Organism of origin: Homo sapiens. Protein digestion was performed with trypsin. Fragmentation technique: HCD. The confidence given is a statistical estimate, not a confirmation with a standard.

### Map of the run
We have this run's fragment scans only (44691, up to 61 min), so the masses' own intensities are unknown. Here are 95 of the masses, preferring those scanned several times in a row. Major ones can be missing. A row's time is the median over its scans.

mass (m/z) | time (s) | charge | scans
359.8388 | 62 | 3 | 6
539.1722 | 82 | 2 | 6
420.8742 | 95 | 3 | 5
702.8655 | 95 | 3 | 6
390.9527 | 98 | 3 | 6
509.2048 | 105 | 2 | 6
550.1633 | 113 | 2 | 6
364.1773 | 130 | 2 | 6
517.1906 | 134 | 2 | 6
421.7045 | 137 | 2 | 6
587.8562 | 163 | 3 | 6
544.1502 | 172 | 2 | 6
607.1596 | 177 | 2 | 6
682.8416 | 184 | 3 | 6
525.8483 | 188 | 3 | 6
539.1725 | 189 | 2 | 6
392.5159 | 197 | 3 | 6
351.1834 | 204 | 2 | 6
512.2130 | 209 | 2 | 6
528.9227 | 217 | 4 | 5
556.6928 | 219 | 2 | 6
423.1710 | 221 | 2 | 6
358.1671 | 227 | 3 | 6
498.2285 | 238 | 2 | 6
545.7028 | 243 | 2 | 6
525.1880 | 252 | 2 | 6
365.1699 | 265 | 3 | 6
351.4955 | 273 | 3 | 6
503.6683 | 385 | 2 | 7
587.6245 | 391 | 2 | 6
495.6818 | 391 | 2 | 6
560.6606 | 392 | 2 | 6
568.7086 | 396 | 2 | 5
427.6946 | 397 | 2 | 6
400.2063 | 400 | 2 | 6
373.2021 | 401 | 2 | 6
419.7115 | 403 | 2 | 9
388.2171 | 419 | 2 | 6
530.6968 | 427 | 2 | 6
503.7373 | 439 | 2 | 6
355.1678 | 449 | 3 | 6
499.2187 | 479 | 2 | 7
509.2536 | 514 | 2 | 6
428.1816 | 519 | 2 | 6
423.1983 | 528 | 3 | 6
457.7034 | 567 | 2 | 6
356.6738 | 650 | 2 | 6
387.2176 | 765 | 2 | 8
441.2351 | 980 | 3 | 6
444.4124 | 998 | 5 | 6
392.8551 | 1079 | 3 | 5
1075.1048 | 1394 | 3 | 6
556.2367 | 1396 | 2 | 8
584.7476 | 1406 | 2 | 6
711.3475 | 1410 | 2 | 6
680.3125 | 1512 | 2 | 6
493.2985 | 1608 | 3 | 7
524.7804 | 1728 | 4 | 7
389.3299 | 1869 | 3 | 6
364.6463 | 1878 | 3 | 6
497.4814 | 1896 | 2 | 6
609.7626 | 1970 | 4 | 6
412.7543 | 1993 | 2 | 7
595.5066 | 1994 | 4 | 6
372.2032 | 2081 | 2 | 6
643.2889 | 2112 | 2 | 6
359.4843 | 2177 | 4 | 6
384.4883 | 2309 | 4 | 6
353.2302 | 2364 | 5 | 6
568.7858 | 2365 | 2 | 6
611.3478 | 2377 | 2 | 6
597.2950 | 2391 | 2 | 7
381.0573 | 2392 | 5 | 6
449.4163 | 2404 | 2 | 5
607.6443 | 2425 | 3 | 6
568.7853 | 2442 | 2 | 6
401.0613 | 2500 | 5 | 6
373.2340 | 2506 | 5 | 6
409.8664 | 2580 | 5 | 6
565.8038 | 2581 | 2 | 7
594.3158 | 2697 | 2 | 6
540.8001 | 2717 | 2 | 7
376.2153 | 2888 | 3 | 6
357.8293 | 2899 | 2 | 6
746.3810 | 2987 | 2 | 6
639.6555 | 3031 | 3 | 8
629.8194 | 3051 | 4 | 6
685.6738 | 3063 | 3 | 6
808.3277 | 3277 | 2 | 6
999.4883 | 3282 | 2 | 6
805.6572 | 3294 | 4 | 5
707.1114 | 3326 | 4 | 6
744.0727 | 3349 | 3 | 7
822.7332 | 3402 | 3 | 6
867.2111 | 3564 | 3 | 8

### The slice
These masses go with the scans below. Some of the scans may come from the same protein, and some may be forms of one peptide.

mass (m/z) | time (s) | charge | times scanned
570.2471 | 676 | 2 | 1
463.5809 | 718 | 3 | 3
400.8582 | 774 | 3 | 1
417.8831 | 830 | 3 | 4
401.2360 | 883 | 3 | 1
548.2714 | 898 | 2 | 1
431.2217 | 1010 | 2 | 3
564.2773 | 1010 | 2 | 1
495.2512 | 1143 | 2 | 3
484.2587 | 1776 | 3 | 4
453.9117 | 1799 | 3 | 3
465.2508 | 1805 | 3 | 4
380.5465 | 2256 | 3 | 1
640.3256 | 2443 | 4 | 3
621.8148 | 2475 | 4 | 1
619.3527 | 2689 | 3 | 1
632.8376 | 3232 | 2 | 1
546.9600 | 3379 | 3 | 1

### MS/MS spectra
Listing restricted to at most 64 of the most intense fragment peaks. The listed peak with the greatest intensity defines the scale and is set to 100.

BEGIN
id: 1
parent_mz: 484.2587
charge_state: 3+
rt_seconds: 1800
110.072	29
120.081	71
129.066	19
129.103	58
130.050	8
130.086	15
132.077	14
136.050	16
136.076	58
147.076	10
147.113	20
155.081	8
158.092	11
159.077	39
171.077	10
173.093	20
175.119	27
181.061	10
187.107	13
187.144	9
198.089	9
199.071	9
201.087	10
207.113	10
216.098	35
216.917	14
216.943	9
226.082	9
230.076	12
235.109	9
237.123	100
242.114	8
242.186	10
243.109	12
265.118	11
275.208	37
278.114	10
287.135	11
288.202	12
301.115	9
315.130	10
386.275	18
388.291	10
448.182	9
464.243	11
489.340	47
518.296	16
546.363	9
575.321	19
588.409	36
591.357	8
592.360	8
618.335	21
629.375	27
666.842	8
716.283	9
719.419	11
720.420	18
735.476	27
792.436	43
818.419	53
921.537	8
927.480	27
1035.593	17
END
Peptide: TNAENE(cam)FVTIKK 90%
Marked peaks: F immonium at 120.081 | y1-H2O at 129.103 | y1-NH3 at 130.086 | y1 at 147.113 | b2-H2O at 198.089 | b2-NH3 at 199.071 | b2 at 216.098 | y2 at 275.208 | b3 at 287.135 | int(NAE) at 315.130 | y3 at 388.291 | int(NE(cam)F) at 448.182 | y4 at 489.340 | y8²⁺ at 518.296 | y5 at 588.409 | y10²⁺ at 618.335 | y11-NH3²⁺ at 666.842 | b6 at 716.283 | y6 at 735.476 | y7 at 921.537 | y8 at 1035.593

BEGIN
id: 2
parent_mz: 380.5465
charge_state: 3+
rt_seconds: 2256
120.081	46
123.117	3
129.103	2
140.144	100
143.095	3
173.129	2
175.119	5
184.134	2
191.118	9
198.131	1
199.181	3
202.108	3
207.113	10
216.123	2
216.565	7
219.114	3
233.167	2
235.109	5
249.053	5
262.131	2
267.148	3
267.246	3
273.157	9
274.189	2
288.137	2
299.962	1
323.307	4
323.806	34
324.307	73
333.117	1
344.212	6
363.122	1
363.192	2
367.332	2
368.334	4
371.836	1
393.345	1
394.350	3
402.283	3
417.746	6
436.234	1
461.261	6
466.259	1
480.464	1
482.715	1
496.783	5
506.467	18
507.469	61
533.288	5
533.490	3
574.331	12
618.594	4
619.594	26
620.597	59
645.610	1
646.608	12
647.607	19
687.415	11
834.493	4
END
Peptide: FASFID(cam)KVR 70%; or FASFIDK(cam)VR 5%; or anything else 25%
Positional isomers that this scan does not fully resolve.
Marked peaks (top candidate): F immonium at 120.081 | y1 at 175.119 | a2 at 191.118 | b2 at 219.114 | y2 at 274.189 | b3-H2O at 288.137 | y5²⁺ at 344.212 | y3 at 402.283 | y6²⁺ at 417.746 | y7²⁺ at 461.261 | y8²⁺ at 496.783 | y4 at 574.331 | y5 at 687.415 | y6 at 834.493

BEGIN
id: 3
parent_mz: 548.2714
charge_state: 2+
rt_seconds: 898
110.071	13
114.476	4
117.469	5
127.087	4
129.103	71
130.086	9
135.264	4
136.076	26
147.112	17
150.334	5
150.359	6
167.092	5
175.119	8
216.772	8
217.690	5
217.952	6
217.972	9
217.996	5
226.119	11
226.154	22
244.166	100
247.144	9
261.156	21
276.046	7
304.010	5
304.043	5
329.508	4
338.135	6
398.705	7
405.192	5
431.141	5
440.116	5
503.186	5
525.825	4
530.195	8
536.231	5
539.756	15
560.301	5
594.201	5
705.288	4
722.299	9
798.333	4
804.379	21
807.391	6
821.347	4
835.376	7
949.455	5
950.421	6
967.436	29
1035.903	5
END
Peptide: KYEDE(cam)INK 85%; or anything else 15%
Marked peaks: y1-H2O at 129.103 | y1-NH3 at 130.086 | Y immonium at 136.076 | y1 at 147.112 | y2 at 261.156 | int(EDE(cam)) at 431.141 | b4 at 536.231 | prec-NH3²⁺ at 539.756 | y4 at 560.301 | int(YEDE(cam)) at 594.201 | b5 at 722.299 | y6 at 804.379 | a6 at 807.391 | b6 at 835.376 | y7-NH3 at 950.421 | y7 at 967.436

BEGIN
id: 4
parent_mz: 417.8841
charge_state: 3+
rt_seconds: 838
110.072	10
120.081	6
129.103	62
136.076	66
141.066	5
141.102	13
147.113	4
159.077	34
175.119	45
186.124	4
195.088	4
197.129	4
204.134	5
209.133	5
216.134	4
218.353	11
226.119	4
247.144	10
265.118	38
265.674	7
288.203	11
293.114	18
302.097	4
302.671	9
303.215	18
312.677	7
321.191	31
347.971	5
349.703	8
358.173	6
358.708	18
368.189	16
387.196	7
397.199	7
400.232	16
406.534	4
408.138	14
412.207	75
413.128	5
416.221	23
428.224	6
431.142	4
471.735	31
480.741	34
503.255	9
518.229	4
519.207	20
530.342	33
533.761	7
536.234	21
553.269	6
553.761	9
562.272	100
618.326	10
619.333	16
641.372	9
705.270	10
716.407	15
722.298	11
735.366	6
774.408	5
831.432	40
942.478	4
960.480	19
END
Compared with scan 3, this peptide measures about 156.10 Da heavier. The peaks in common include scan 3's b4 and b5. Moved by the same mass: that scan's y1 to 303.215 (y2 here), y4 to 716.407 (y5 here), y6 to 960.480 (y7 here).
Peptide: KYEDE(cam)INKR 90%
Marked peaks: Y immonium at 136.076 | y1 at 175.119 | y3²⁺ at 209.133 | int(YE-CO) at 265.118 | y4²⁺ at 265.674 | int(YE) at 293.114 | int(DE(cam)) at 302.097 | y2 at 303.215 | y5-H2O²⁺ at 349.703 | y5²⁺ at 358.708 | y3-NH3 at 400.232 | int(YED) at 408.138 | prec-NH3³⁺ at 412.207 | int(EDE(cam)-H2O) at 413.128 | y6²⁺ at 416.221 | int(EDE(cam)) at 431.142 | y7-H2O²⁺ at 471.735 | y7²⁺ at 480.741 | b4-H2O at 518.229 | b4-NH3 at 519.207 | y4 at 530.342 | b4 at 536.234 | y8-H2O²⁺ at 553.269 | y8-NH3²⁺ at 553.761 | y8²⁺ at 562.272 | b5-NH3 at 705.270 | y5 at 716.407 | b5 at 722.298 | y6 at 831.432 | y7 at 960.480

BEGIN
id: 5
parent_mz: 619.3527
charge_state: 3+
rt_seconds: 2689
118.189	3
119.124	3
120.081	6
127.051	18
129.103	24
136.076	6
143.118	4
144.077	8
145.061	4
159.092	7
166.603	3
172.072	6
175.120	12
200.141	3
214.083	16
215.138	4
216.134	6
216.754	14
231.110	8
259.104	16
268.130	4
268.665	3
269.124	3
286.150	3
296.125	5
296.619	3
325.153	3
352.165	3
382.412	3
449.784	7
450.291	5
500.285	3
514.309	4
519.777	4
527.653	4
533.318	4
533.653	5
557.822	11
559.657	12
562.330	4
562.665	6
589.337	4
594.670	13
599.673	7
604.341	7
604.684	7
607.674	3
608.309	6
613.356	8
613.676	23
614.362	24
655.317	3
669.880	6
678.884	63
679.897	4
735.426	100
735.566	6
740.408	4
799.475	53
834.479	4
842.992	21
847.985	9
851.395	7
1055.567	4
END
Peptide: (cam)-NSKIEISELNRVIQR 75%; or anything else 25%
Marked peaks: a1 at 144.077 | b1 at 172.072 | y1 at 175.120 | int(SK) at 216.134 | a2 at 231.110 | b2 at 259.104 | y2-NH3 at 286.150 | y7²⁺ at 449.784 | b4 at 500.285 | y8²⁺ at 514.309 | y13³⁺ at 533.318 | y13³⁺+i at 533.653 | y9²⁺ at 557.822 | y14³⁺ at 562.330 | y14³⁺+i at 562.665 | prec-NH3³⁺ at 613.676 | y10²⁺ at 614.362 | y11-H2O²⁺ at 669.880 | y11²⁺ at 678.884 | y12²⁺ at 735.426 | y13²⁺ at 799.475 | y14-NH3²⁺ at 834.479 | y14²⁺ at 842.992

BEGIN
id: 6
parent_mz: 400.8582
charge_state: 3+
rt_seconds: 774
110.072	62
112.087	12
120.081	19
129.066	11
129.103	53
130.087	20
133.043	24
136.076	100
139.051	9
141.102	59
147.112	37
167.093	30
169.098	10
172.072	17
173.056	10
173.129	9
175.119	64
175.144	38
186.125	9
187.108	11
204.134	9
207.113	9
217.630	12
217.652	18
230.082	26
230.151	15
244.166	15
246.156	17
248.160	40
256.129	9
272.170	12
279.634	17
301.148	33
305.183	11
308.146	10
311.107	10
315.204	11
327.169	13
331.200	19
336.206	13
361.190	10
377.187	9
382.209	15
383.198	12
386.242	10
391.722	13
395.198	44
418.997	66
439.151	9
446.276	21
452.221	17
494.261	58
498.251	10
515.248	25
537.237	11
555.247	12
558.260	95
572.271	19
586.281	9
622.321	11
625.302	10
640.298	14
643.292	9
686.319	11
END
Peptide: (cam)-KDVDGAYM(ox)TK 50%; or K(cam)DVDGAYM(ox)TK 20%; or anything else 30%
Positional isomers that this scan does not fully resolve.
Marked peaks (top candidate): y1-H2O at 129.103 | y1-NH3 at 130.087 | Y immonium at 136.076 | y1 at 147.112 | b1 at 186.125 | y2-H2O at 230.151 | y2 at 248.160 | y4²⁺ at 279.634 | b2 at 301.148 | y3-CH4SO at 331.200 | y3-H2O at 377.187 | b3-H2O at 382.209 | b3-NH3 at 383.198 | y3 at 395.198 | y4-CH4SO at 494.261 | b4 at 515.248 | b5-NH3 at 555.247 | y4 at 558.260 | b5 at 572.271 | y6-CH4SO at 622.321 | b6-H2O at 625.302 | y6 at 686.319

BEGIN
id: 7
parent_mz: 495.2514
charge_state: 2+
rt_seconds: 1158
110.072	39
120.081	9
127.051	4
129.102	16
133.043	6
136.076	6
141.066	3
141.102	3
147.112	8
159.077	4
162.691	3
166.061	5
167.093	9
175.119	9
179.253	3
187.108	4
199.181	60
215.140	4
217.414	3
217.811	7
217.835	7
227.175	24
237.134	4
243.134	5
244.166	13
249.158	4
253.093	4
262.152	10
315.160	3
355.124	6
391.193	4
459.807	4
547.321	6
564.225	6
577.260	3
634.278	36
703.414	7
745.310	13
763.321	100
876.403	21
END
Peptide: LLEGE(cam)ESR 70%; or anything else 30%
Marked peaks: y1 at 175.119 | a2 at 199.181 | int(LE-CO) at 215.140 | b2 at 227.175 | int(LE) at 243.134 | y2 at 262.152 | y3 at 391.193 | y4 at 577.260 | y5 at 634.278 | y6-H2O at 745.310 | y6 at 763.321 | y7 at 876.403

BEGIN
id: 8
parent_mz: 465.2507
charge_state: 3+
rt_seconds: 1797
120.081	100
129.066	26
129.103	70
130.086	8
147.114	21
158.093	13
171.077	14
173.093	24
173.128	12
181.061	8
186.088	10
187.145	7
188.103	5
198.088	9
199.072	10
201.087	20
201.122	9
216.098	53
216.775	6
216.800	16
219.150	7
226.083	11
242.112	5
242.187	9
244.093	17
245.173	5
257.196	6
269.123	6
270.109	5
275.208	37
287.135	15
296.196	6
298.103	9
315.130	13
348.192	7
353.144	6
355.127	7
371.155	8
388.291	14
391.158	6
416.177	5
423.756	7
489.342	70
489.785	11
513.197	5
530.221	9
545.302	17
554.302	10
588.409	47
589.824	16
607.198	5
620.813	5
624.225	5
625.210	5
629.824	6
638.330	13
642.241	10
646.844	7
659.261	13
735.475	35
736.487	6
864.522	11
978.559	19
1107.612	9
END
Compared with scan 1, the neutral mass is about 57.02 Da lighter. Shared peaks include scan 1's b2, b3, y1, y2, y3, y4, y5 and y6. Shifted by that mass, divided by the ion's charge: that scan's b6 to 659.261, y7 to 864.522, y8 to 978.559, y8²⁺ to 489.785, y10²⁺ to 589.824.
Peptide: TNAENEFVTIKK 99%
Marked peaks: F immonium at 120.081 | y1-H2O at 129.103 | y1-NH3 at 130.086 | y1 at 147.114 | int(NA-CO) at 158.093 | int(AE-CO) at 173.093 | int(VT-CO) at 173.128 | int(NA) at 186.088 | a2 at 188.103 | b2-H2O at 198.088 | b2-NH3 at 199.072 | int(AE) at 201.087 | int(VT) at 201.122 | b2 at 216.098 | int(EN-H2O) at 226.083 | int(IK) at 242.187 | int(EN) at 244.093 | y4²⁺ at 245.173 | y2-H2O at 257.196 | b3-H2O at 269.123 | b3-NH3 at 270.109 | y2 at 275.208 | b3 at 287.135 | int(NAE) at 315.130 | int(FVT) at 348.192 | y3 at 388.291 | int(NEF) at 391.158 | b4 at 416.177 | y7-H2O²⁺ at 423.756 | y4 at 489.342 | y8²⁺ at 489.785 | b5-NH3 at 513.197 | b5 at 530.221 | y9-H2O²⁺ at 545.302 | y9²⁺ at 554.302 | y5 at 588.409 | y10²⁺ at 589.824 | y11-NH3²⁺ at 638.330 | b6-NH3 at 642.241 | y11²⁺ at 646.844 | b6 at 659.261 | y6 at 735.475 | y7 at 864.522 | y8 at 978.559 | y9 at 1107.612

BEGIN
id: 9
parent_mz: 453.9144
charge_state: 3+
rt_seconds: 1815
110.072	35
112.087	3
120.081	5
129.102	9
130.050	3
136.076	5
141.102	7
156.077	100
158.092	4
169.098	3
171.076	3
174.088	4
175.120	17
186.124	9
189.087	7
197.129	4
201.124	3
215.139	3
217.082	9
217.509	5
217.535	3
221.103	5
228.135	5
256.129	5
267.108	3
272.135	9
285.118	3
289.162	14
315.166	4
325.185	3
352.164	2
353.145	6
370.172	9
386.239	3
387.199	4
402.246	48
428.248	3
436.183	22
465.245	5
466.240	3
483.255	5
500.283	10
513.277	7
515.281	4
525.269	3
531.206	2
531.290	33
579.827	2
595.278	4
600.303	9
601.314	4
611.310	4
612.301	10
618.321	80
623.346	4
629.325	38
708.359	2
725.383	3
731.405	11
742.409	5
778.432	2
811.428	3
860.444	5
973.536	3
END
Peptide: NSK(cam)IEISELNR 85%; or anything else 15%
Marked peaks: R-NH3 immonium at 112.087 | y1-NH3 at 158.092 | a2 at 174.088 | y1 at 175.120 | int(SE-CO) at 189.087 | int(IS) at 201.124 | int(SE) at 217.082 | int(LN) at 228.135 | y2-NH3 at 272.135 | y2 at 289.162 | b5²⁺ at 315.166 | y8³⁺ at 325.185 | b3-NH3 at 370.172 | int(SK(cam)I) at 386.239 | b3 at 387.199 | y3 at 402.246 | int(K(cam)IE) at 428.248 | b4-NH3 at 483.255 | b4 at 500.283 | y4-H2O at 513.277 | int(SK(cam)IE) at 515.281 | y4 at 531.290 | y9²⁺ at 579.827 | b5-H2O at 611.310 | b5-NH3 at 612.301 | y5 at 618.321 | y10²⁺ at 623.346 | b5 at 629.325 | b6-NH3 at 725.383 | y6 at 731.405 | b6 at 742.409 | b7-H2O at 811.428 | y7 at 860.444 | y8 at 973.536

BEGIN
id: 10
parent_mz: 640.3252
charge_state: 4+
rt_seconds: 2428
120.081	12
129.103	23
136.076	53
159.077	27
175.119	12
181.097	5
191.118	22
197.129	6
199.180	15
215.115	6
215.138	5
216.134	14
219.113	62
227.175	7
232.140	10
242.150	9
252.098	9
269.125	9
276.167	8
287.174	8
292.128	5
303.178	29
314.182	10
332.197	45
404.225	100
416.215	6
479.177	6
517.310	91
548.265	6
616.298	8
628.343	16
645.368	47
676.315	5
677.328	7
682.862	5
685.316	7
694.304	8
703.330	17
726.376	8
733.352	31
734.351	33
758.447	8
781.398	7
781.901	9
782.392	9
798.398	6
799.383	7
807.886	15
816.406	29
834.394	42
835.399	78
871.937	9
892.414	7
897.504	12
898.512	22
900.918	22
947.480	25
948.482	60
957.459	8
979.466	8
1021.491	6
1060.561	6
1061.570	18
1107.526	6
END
Peptide: SKAEAESLYQSKYEE(cam)LQITAGR 80%; or anything else 20%
Marked peaks: Y immonium at 136.076 | y1 at 175.119 | int(IT-H2O) at 197.129 | y2-NH3 at 215.115 | int(IT) at 215.138 | b2 at 216.134 | y2 at 232.140 | int(LQ) at 242.150 | b3 at 287.174 | int(YQ) at 292.128 | y3 at 303.178 | y6-H2O²⁺ at 314.182 | y4 at 404.225 | b4 at 416.215 | int(YEE(cam)) at 479.177 | y5 at 517.310 | b6 at 616.298 | y6-NH3 at 628.343 | y6 at 645.368 | y11²⁺ at 682.862 | b7-H2O at 685.316 | b7 at 703.330 | y12²⁺ at 726.376 | b13-H2O²⁺ at 734.351 | y7 at 758.447 | y13-H2O²⁺ at 781.398 | y13-NH3²⁺ at 781.901 | b8-H2O at 798.398 | b8-NH3 at 799.383 | b14²⁺ at 807.886 | b8 at 816.406 | y14²⁺ at 871.937 | b15-NH3²⁺ at 892.414 | b15²⁺ at 900.918 | b16²⁺ at 957.459 | b9 at 979.466 | b17²⁺ at 1021.491 | b10 at 1107.526

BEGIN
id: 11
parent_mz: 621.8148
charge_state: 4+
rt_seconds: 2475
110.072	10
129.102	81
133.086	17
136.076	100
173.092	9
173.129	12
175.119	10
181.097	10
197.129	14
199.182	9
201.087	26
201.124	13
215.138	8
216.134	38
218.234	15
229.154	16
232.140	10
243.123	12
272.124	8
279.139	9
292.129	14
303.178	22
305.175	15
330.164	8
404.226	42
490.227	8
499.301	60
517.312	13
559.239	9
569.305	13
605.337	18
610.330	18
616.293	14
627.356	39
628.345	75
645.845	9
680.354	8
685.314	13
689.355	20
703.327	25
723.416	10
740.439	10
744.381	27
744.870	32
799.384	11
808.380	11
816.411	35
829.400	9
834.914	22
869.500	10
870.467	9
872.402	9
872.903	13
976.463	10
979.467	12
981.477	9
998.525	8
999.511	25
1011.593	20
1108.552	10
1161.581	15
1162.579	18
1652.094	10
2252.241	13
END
Peptide: SKAEAESLYQSKYEELQ(-nh3)ITAGR 75%; or anything else 25%
Marked peaks: Y immonium at 136.076 | int(TA) at 173.092 | int(SL-CO) at 173.129 | y1 at 175.119 | int(IT-H2O) at 197.129 | int(AE) at 201.087 | int(SL) at 201.124 | int(IT) at 215.138 | b2 at 216.134 | y2 at 232.140 | int(AEA) at 272.124 | int(YQ) at 292.129 | y3 at 303.178 | int(ESL) at 330.164 | y4 at 404.226 | y5-H2O at 499.301 | y5 at 517.312 | y6-H2O at 610.330 | b6 at 616.293 | y6 at 628.345 | y11²⁺ at 645.845 | y12-H2O²⁺ at 680.354 | b7-H2O at 685.314 | y12²⁺ at 689.355 | b7 at 703.327 | y7-H2O at 723.416 | y13-H2O²⁺ at 744.381 | y13-NH3²⁺ at 744.870 | b8-NH3 at 799.384 | b8 at 816.411 | y14²⁺ at 834.914 | y8 at 870.467 | b15²⁺ at 872.402 | b15²⁺+i at 872.903 | b9 at 979.467 | y9 at 999.511 | y10 at 1162.579

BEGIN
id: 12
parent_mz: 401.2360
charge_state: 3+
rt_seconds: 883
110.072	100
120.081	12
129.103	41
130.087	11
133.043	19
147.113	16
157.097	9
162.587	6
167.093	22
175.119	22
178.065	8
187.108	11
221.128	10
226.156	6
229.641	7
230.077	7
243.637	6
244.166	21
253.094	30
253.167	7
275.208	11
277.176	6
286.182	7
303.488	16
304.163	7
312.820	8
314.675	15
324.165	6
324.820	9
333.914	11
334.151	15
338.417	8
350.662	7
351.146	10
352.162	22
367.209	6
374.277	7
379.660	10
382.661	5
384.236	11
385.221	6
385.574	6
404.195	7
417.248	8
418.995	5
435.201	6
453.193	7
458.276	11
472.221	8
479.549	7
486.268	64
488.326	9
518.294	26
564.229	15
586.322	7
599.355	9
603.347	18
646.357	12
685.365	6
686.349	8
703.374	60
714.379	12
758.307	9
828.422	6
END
Peptide: LRSEIDNVKK 99%
Marked peaks: y1-H2O at 129.103 | y1-NH3 at 130.087 | y1 at 147.113 | b4²⁺ at 243.637 | b2-NH3 at 253.167 | y2 at 275.208 | y3 at 374.277 | a4 at 458.276 | b4 at 486.268 | y5-NH3 at 586.322 | b5 at 599.355 | y5 at 603.347 | b6 at 714.379 | b7 at 828.422

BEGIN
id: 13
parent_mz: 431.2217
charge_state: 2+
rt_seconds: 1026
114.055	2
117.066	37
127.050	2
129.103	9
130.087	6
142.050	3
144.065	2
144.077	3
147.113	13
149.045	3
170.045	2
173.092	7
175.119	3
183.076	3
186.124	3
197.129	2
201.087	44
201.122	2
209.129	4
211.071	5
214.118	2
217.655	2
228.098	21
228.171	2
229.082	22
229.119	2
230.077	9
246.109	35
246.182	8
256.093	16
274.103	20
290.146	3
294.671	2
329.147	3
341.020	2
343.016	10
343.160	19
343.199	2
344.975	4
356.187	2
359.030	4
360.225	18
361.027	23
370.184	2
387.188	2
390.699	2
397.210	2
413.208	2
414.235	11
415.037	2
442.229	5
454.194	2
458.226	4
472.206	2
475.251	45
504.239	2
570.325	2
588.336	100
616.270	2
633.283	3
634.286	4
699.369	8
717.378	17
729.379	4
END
Peptide: (cam)-SEIDNVK 85%; or anything else 15%
Marked peaks: a1 at 117.066 | y1-H2O at 129.103 | y1-NH3 at 130.087 | y1 at 147.113 | int(NV-CO) at 186.124 | int(ID-CO) at 201.122 | int(NV) at 214.118 | y2-H2O at 228.171 | int(ID) at 229.119 | int(DN) at 230.077 | a2 at 246.109 | y2 at 246.182 | b2-H2O at 256.093 | b2 at 274.103 | y5²⁺ at 294.671 | int(DNV) at 329.147 | int(IDN) at 343.160 | y3-NH3 at 343.199 | y3 at 360.225 | b3 at 387.188 | int(IDNV) at 442.229 | y4-NH3 at 458.226 | int(EIDN) at 472.206 | y4 at 475.251 | y5-H2O at 570.325 | y5 at 588.336 | y6-H2O at 699.369 | y6 at 717.378

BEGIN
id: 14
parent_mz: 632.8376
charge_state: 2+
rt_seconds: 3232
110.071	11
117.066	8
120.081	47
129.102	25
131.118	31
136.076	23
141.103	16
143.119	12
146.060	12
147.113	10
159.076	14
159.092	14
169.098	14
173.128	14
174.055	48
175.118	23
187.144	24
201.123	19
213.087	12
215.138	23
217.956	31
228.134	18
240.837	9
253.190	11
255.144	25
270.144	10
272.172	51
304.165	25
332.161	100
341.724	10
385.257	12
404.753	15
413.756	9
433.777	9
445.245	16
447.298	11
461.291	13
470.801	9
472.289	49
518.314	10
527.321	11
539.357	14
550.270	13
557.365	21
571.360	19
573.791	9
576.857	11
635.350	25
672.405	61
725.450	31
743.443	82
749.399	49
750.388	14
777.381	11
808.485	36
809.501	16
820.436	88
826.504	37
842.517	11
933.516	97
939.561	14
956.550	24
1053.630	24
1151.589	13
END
Peptide: LW(diox)IANYSLPR 90%
Marked peaks: Y immonium at 136.076 | W immonium at 159.092 | y1 at 175.118 | y2-NH3 at 255.144 | y2 at 272.172 | a2 at 304.165 | b2 at 332.161 | y3 at 385.257 | b3 at 445.245 | y4 at 472.289 | y5 at 635.350 | y6 at 749.399 | y7 at 820.436 | y8 at 933.516 | y9 at 1151.589

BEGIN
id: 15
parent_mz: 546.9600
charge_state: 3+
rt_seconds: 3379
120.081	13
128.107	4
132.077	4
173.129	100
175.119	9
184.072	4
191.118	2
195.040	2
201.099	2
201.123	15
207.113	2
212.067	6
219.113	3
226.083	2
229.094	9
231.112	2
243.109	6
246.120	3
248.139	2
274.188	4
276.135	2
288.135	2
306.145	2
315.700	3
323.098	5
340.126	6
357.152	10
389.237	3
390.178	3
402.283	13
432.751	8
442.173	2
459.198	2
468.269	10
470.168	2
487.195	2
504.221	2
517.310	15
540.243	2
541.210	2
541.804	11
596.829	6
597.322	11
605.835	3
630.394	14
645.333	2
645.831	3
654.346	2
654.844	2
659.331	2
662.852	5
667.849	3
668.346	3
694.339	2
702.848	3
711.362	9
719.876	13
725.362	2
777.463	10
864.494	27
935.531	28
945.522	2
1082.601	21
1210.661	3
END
Peptide: SLNNQFASFIDKVR 99%
Marked peaks: F immonium at 120.081 | a2 at 173.129 | y1 at 175.119 | int(FA-CO) at 191.118 | int(NN-CO) at 201.099 | b2 at 201.123 | int(FA) at 219.113 | int(NN) at 229.094 | int(NQ) at 243.109 | int(QF-CO) at 248.139 | y2 at 274.188 | int(QF) at 276.135 | int(FAS-H2O) at 288.135 | int(FAS) at 306.145 | y5²⁺ at 315.700 | int(NNQ) at 357.152 | y6²⁺ at 389.237 | int(NQF) at 390.178 | y3 at 402.283 | y7²⁺ at 432.751 | y8²⁺ at 468.269 | int(NNQF) at 504.221 | y4 at 517.310 | b5-NH3 at 540.243 | y9²⁺ at 541.804 | y10-H2O²⁺ at 596.829 | y10-NH3²⁺ at 597.322 | y10²⁺ at 605.835 | y5 at 630.394 | y11-NH3²⁺ at 654.346 | y11-NH3²⁺+i at 654.844 | y11²⁺ at 662.852 | y12-NH3²⁺ at 711.362 | y12²⁺ at 719.876 | y6 at 777.463 | y7 at 864.494 | y8 at 935.531 | y9 at 1082.601 | y10 at 1210.661

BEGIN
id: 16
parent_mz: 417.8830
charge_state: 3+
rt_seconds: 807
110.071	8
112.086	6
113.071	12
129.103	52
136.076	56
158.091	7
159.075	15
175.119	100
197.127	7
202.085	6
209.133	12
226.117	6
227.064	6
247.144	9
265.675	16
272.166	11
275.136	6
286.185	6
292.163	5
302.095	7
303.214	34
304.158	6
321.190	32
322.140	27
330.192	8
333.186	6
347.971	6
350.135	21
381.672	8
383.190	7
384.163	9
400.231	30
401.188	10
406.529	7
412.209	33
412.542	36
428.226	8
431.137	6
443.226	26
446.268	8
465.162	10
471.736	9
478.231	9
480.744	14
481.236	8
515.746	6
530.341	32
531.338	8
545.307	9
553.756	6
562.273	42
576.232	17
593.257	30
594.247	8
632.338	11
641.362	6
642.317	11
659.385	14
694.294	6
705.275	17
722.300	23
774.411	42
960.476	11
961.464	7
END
The same precursor as scan 4. A modification may sit on another residue here, which would move the fragments between the two sites. The peaks in common include scan 4's y1, y2, y3²⁺, y4, y4²⁺, y7, y7²⁺ and y8²⁺.
Peptide: KYE(cam)DEINKR 90%
Marked peaks: R-NH3 immonium at 112.086 | Y immonium at 136.076 | y1-NH3 at 158.091 | y1 at 175.119 | y3²⁺ at 209.133 | y4²⁺ at 265.675 | b2-NH3 at 275.136 | y2-NH3 at 286.185 | b2 at 292.163 | y2 at 303.214 | y5-H2O²⁺ at 321.190 | int(YE(cam)-CO) at 322.140 | y5²⁺ at 330.192 | int(YE(cam)) at 350.135 | y3-NH3 at 400.231 | prec-NH3³⁺ at 412.209 | prec-NH3³⁺+i at 412.542 | int(YE(cam)D) at 465.162 | y7-H2O²⁺ at 471.736 | b3 at 478.231 | y7²⁺ at 480.744 | y4 at 530.341 | y8-NH3²⁺ at 553.756 | y8²⁺ at 562.273 | b4-NH3 at 576.232 | b4 at 593.257 | y5 at 659.385 | b5-NH3 at 705.275 | b5 at 722.300 | y6 at 774.411 | y7 at 960.476

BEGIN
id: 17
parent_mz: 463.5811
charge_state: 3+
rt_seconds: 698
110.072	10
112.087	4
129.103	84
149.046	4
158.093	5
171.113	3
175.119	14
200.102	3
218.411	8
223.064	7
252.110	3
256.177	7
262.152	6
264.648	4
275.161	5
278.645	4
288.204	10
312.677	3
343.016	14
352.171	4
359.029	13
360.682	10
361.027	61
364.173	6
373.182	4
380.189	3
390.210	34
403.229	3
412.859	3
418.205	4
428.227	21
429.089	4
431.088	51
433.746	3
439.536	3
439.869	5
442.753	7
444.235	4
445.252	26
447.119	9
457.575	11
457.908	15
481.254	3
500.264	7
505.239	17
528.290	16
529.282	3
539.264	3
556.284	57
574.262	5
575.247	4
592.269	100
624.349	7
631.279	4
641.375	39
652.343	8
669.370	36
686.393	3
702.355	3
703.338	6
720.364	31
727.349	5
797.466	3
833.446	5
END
Peptide: RVD(cam)QLKSDQSR 75%; or (cam)-RVDQLKSDQSR 15%
Positional isomers that this scan does not fully resolve.
Marked peaks (top candidate): R-NH3 immonium at 112.087 | y1-NH3 at 158.093 | y1 at 175.119 | b2 at 256.177 | y2 at 262.152 | b4²⁺ at 278.645 | y6-NH3²⁺ at 352.171 | y6²⁺ at 360.682 | y3-NH3 at 373.182 | y3 at 390.210 | b3 at 428.227 | b7-H2O²⁺ at 433.746 | b7²⁺ at 442.753 | prec-H2O³⁺ at 457.575 | prec-NH3³⁺ at 457.908 | y8²⁺ at 481.254 | b8²⁺ at 500.264 | y4 at 505.239 | a4 at 528.290 | b4-NH3 at 539.264 | b4 at 556.284 | y5-H2O at 574.262 | y5-NH3 at 575.247 | y5 at 592.269 | a5 at 641.375 | b5-NH3 at 652.343 | b5 at 669.370 | y6-H2O at 702.355 | y6-NH3 at 703.338 | y6 at 720.364 | b6 at 797.466 | y7 at 833.446

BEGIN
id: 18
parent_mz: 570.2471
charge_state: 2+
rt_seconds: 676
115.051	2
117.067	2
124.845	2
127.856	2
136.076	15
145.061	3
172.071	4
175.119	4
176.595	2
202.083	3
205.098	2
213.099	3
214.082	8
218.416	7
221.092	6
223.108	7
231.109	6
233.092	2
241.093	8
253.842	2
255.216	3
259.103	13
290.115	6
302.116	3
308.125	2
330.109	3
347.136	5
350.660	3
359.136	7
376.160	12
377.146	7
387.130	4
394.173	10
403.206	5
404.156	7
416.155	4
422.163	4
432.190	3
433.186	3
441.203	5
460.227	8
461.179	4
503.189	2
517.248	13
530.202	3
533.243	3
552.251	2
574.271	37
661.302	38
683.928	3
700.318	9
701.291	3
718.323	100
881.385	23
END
Peptide: GGGSYGSGGGGGGGR 99%
Marked peaks: b2 at 115.051 | int(GS-CO) at 117.067 | Y immonium at 136.076 | int(GS) at 145.061 | b3 at 172.071 | y1 at 175.119 | int(GGS) at 202.083 | int(YG) at 221.092 | a4 at 231.109 | b4-H2O at 241.093 | b4 at 259.103 | int(GSY-H2O) at 290.115 | int(GSY) at 308.125 | y10-H2O²⁺ at 350.660 | a5 at 394.173 | y5 at 403.206 | b5-H2O at 404.156 | b5 at 422.163 | y11-H2O²⁺ at 432.190 | y11²⁺ at 441.203 | y6 at 460.227 | b6-H2O at 461.179 | y7 at 517.248 | y8 at 574.271 | y9 at 661.302 | y10-H2O at 700.318 | y10-NH3 at 701.291 | y10 at 718.323 | y11 at 881.385

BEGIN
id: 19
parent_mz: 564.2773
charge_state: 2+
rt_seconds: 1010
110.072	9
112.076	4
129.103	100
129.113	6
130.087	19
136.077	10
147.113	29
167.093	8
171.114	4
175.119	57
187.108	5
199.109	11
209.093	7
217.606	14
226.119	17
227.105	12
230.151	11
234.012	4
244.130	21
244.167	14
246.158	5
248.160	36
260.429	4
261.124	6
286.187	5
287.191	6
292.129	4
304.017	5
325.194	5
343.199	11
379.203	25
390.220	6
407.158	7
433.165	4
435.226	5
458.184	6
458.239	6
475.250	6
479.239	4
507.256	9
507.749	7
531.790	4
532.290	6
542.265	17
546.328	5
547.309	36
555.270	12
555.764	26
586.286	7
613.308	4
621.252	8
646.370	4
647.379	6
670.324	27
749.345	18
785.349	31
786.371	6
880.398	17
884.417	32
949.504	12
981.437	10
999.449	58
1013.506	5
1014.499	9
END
Peptide: KDVDGAYMTK 99%
Marked peaks: y1-H2O at 129.103 | y1-NH3 at 130.087 | Y immonium at 136.077 | y1 at 147.113 | b2-H2O at 226.119 | b2-NH3 at 227.105 | y2-H2O at 230.151 | b2 at 244.130 | y2 at 248.160 | int(GAY) at 292.129 | b3 at 343.199 | y3 at 379.203 | int(DGAY) at 407.158 | y4 at 542.265 | prec-H2O²⁺ at 555.270 | prec-NH3²⁺ at 555.764 | b6 at 586.286 | y5 at 613.308 | y6 at 670.324 | b7 at 749.345 | y7 at 785.349 | b8 at 880.398 | y8 at 884.417 | b9 at 981.437 | y9 at 999.449

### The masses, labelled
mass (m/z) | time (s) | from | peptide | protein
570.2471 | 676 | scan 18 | GGGSYGSGGGGGGGR | KRT1 (or a close relative), a contaminant
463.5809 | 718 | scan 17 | RVD(cam)QLKSDQSR (site uncertain) | KRT1 (or a close relative), a contaminant
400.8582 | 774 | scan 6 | (cam)-KDVDGAYM(ox)TK (uncertain) | KRT1 (or a close relative), a contaminant, if the peptide is right
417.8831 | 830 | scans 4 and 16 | KYEDE(cam)INKR | KRT1 (or a close relative), a contaminant
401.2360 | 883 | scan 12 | LRSEIDNVKK | KRT1 (or a close relative), a contaminant
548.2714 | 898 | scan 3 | KYEDE(cam)INK | KRT1 (or a close relative), a contaminant
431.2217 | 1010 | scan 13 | (cam)-SEIDNVK | KRT1 (or a close relative), a contaminant
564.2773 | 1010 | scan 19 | KDVDGAYMTK | KRT1 (or a close relative), a contaminant
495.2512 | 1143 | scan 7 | LLEGE(cam)ESR (uncertain) | KRT1 (or a close relative), a contaminant, if the peptide is right
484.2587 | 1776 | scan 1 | TNAENE(cam)FVTIKK | KRT1 (or a close relative), a contaminant
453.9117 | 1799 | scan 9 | NSK(cam)IEISELNR | KRT1 (or a close relative), a contaminant
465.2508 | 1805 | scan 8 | TNAENEFVTIKK | KRT1 (or a close relative), a contaminant
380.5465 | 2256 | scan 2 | FASFID(cam)KVR (uncertain) | KRT1 (or a close relative), a contaminant, if the peptide is right
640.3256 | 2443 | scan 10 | SKAEAESLYQSKYEE(cam)LQITAGR (uncertain) | KRT1 (or a close relative), a contaminant, if the peptide is right
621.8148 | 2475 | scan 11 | SKAEAESLYQSKYEELQ(-nh3)ITAGR (uncertain) | KRT1 (or a close relative), a contaminant, if the peptide is right
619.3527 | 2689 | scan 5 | (cam)-NSKIEISELNRVIQR (uncertain) | KRT1 (or a close relative), a contaminant, if the peptide is right
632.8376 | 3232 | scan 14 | LW(diox)IANYSLPR | PRPF4
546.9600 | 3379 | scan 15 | SLNNQFASFIDKVR | KRT1 (or a close relative), a contaminant

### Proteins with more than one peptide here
- Scans 1, 3, 4, 8, 9, 12, 13, 15, 16, 17, 18 and 19: 10 peptides of Keratin, type II cytoskeletal 1 (KRT1, P04264), a common contaminant. These scans cover residues 186-199, 241-251, 269-298, 393-403, 408-417 and 535-549 of its 644 residues. 2 of the peptides could also come from a close relative. Scans 2, 5, 6, 7, 10 and 11 may belong here too.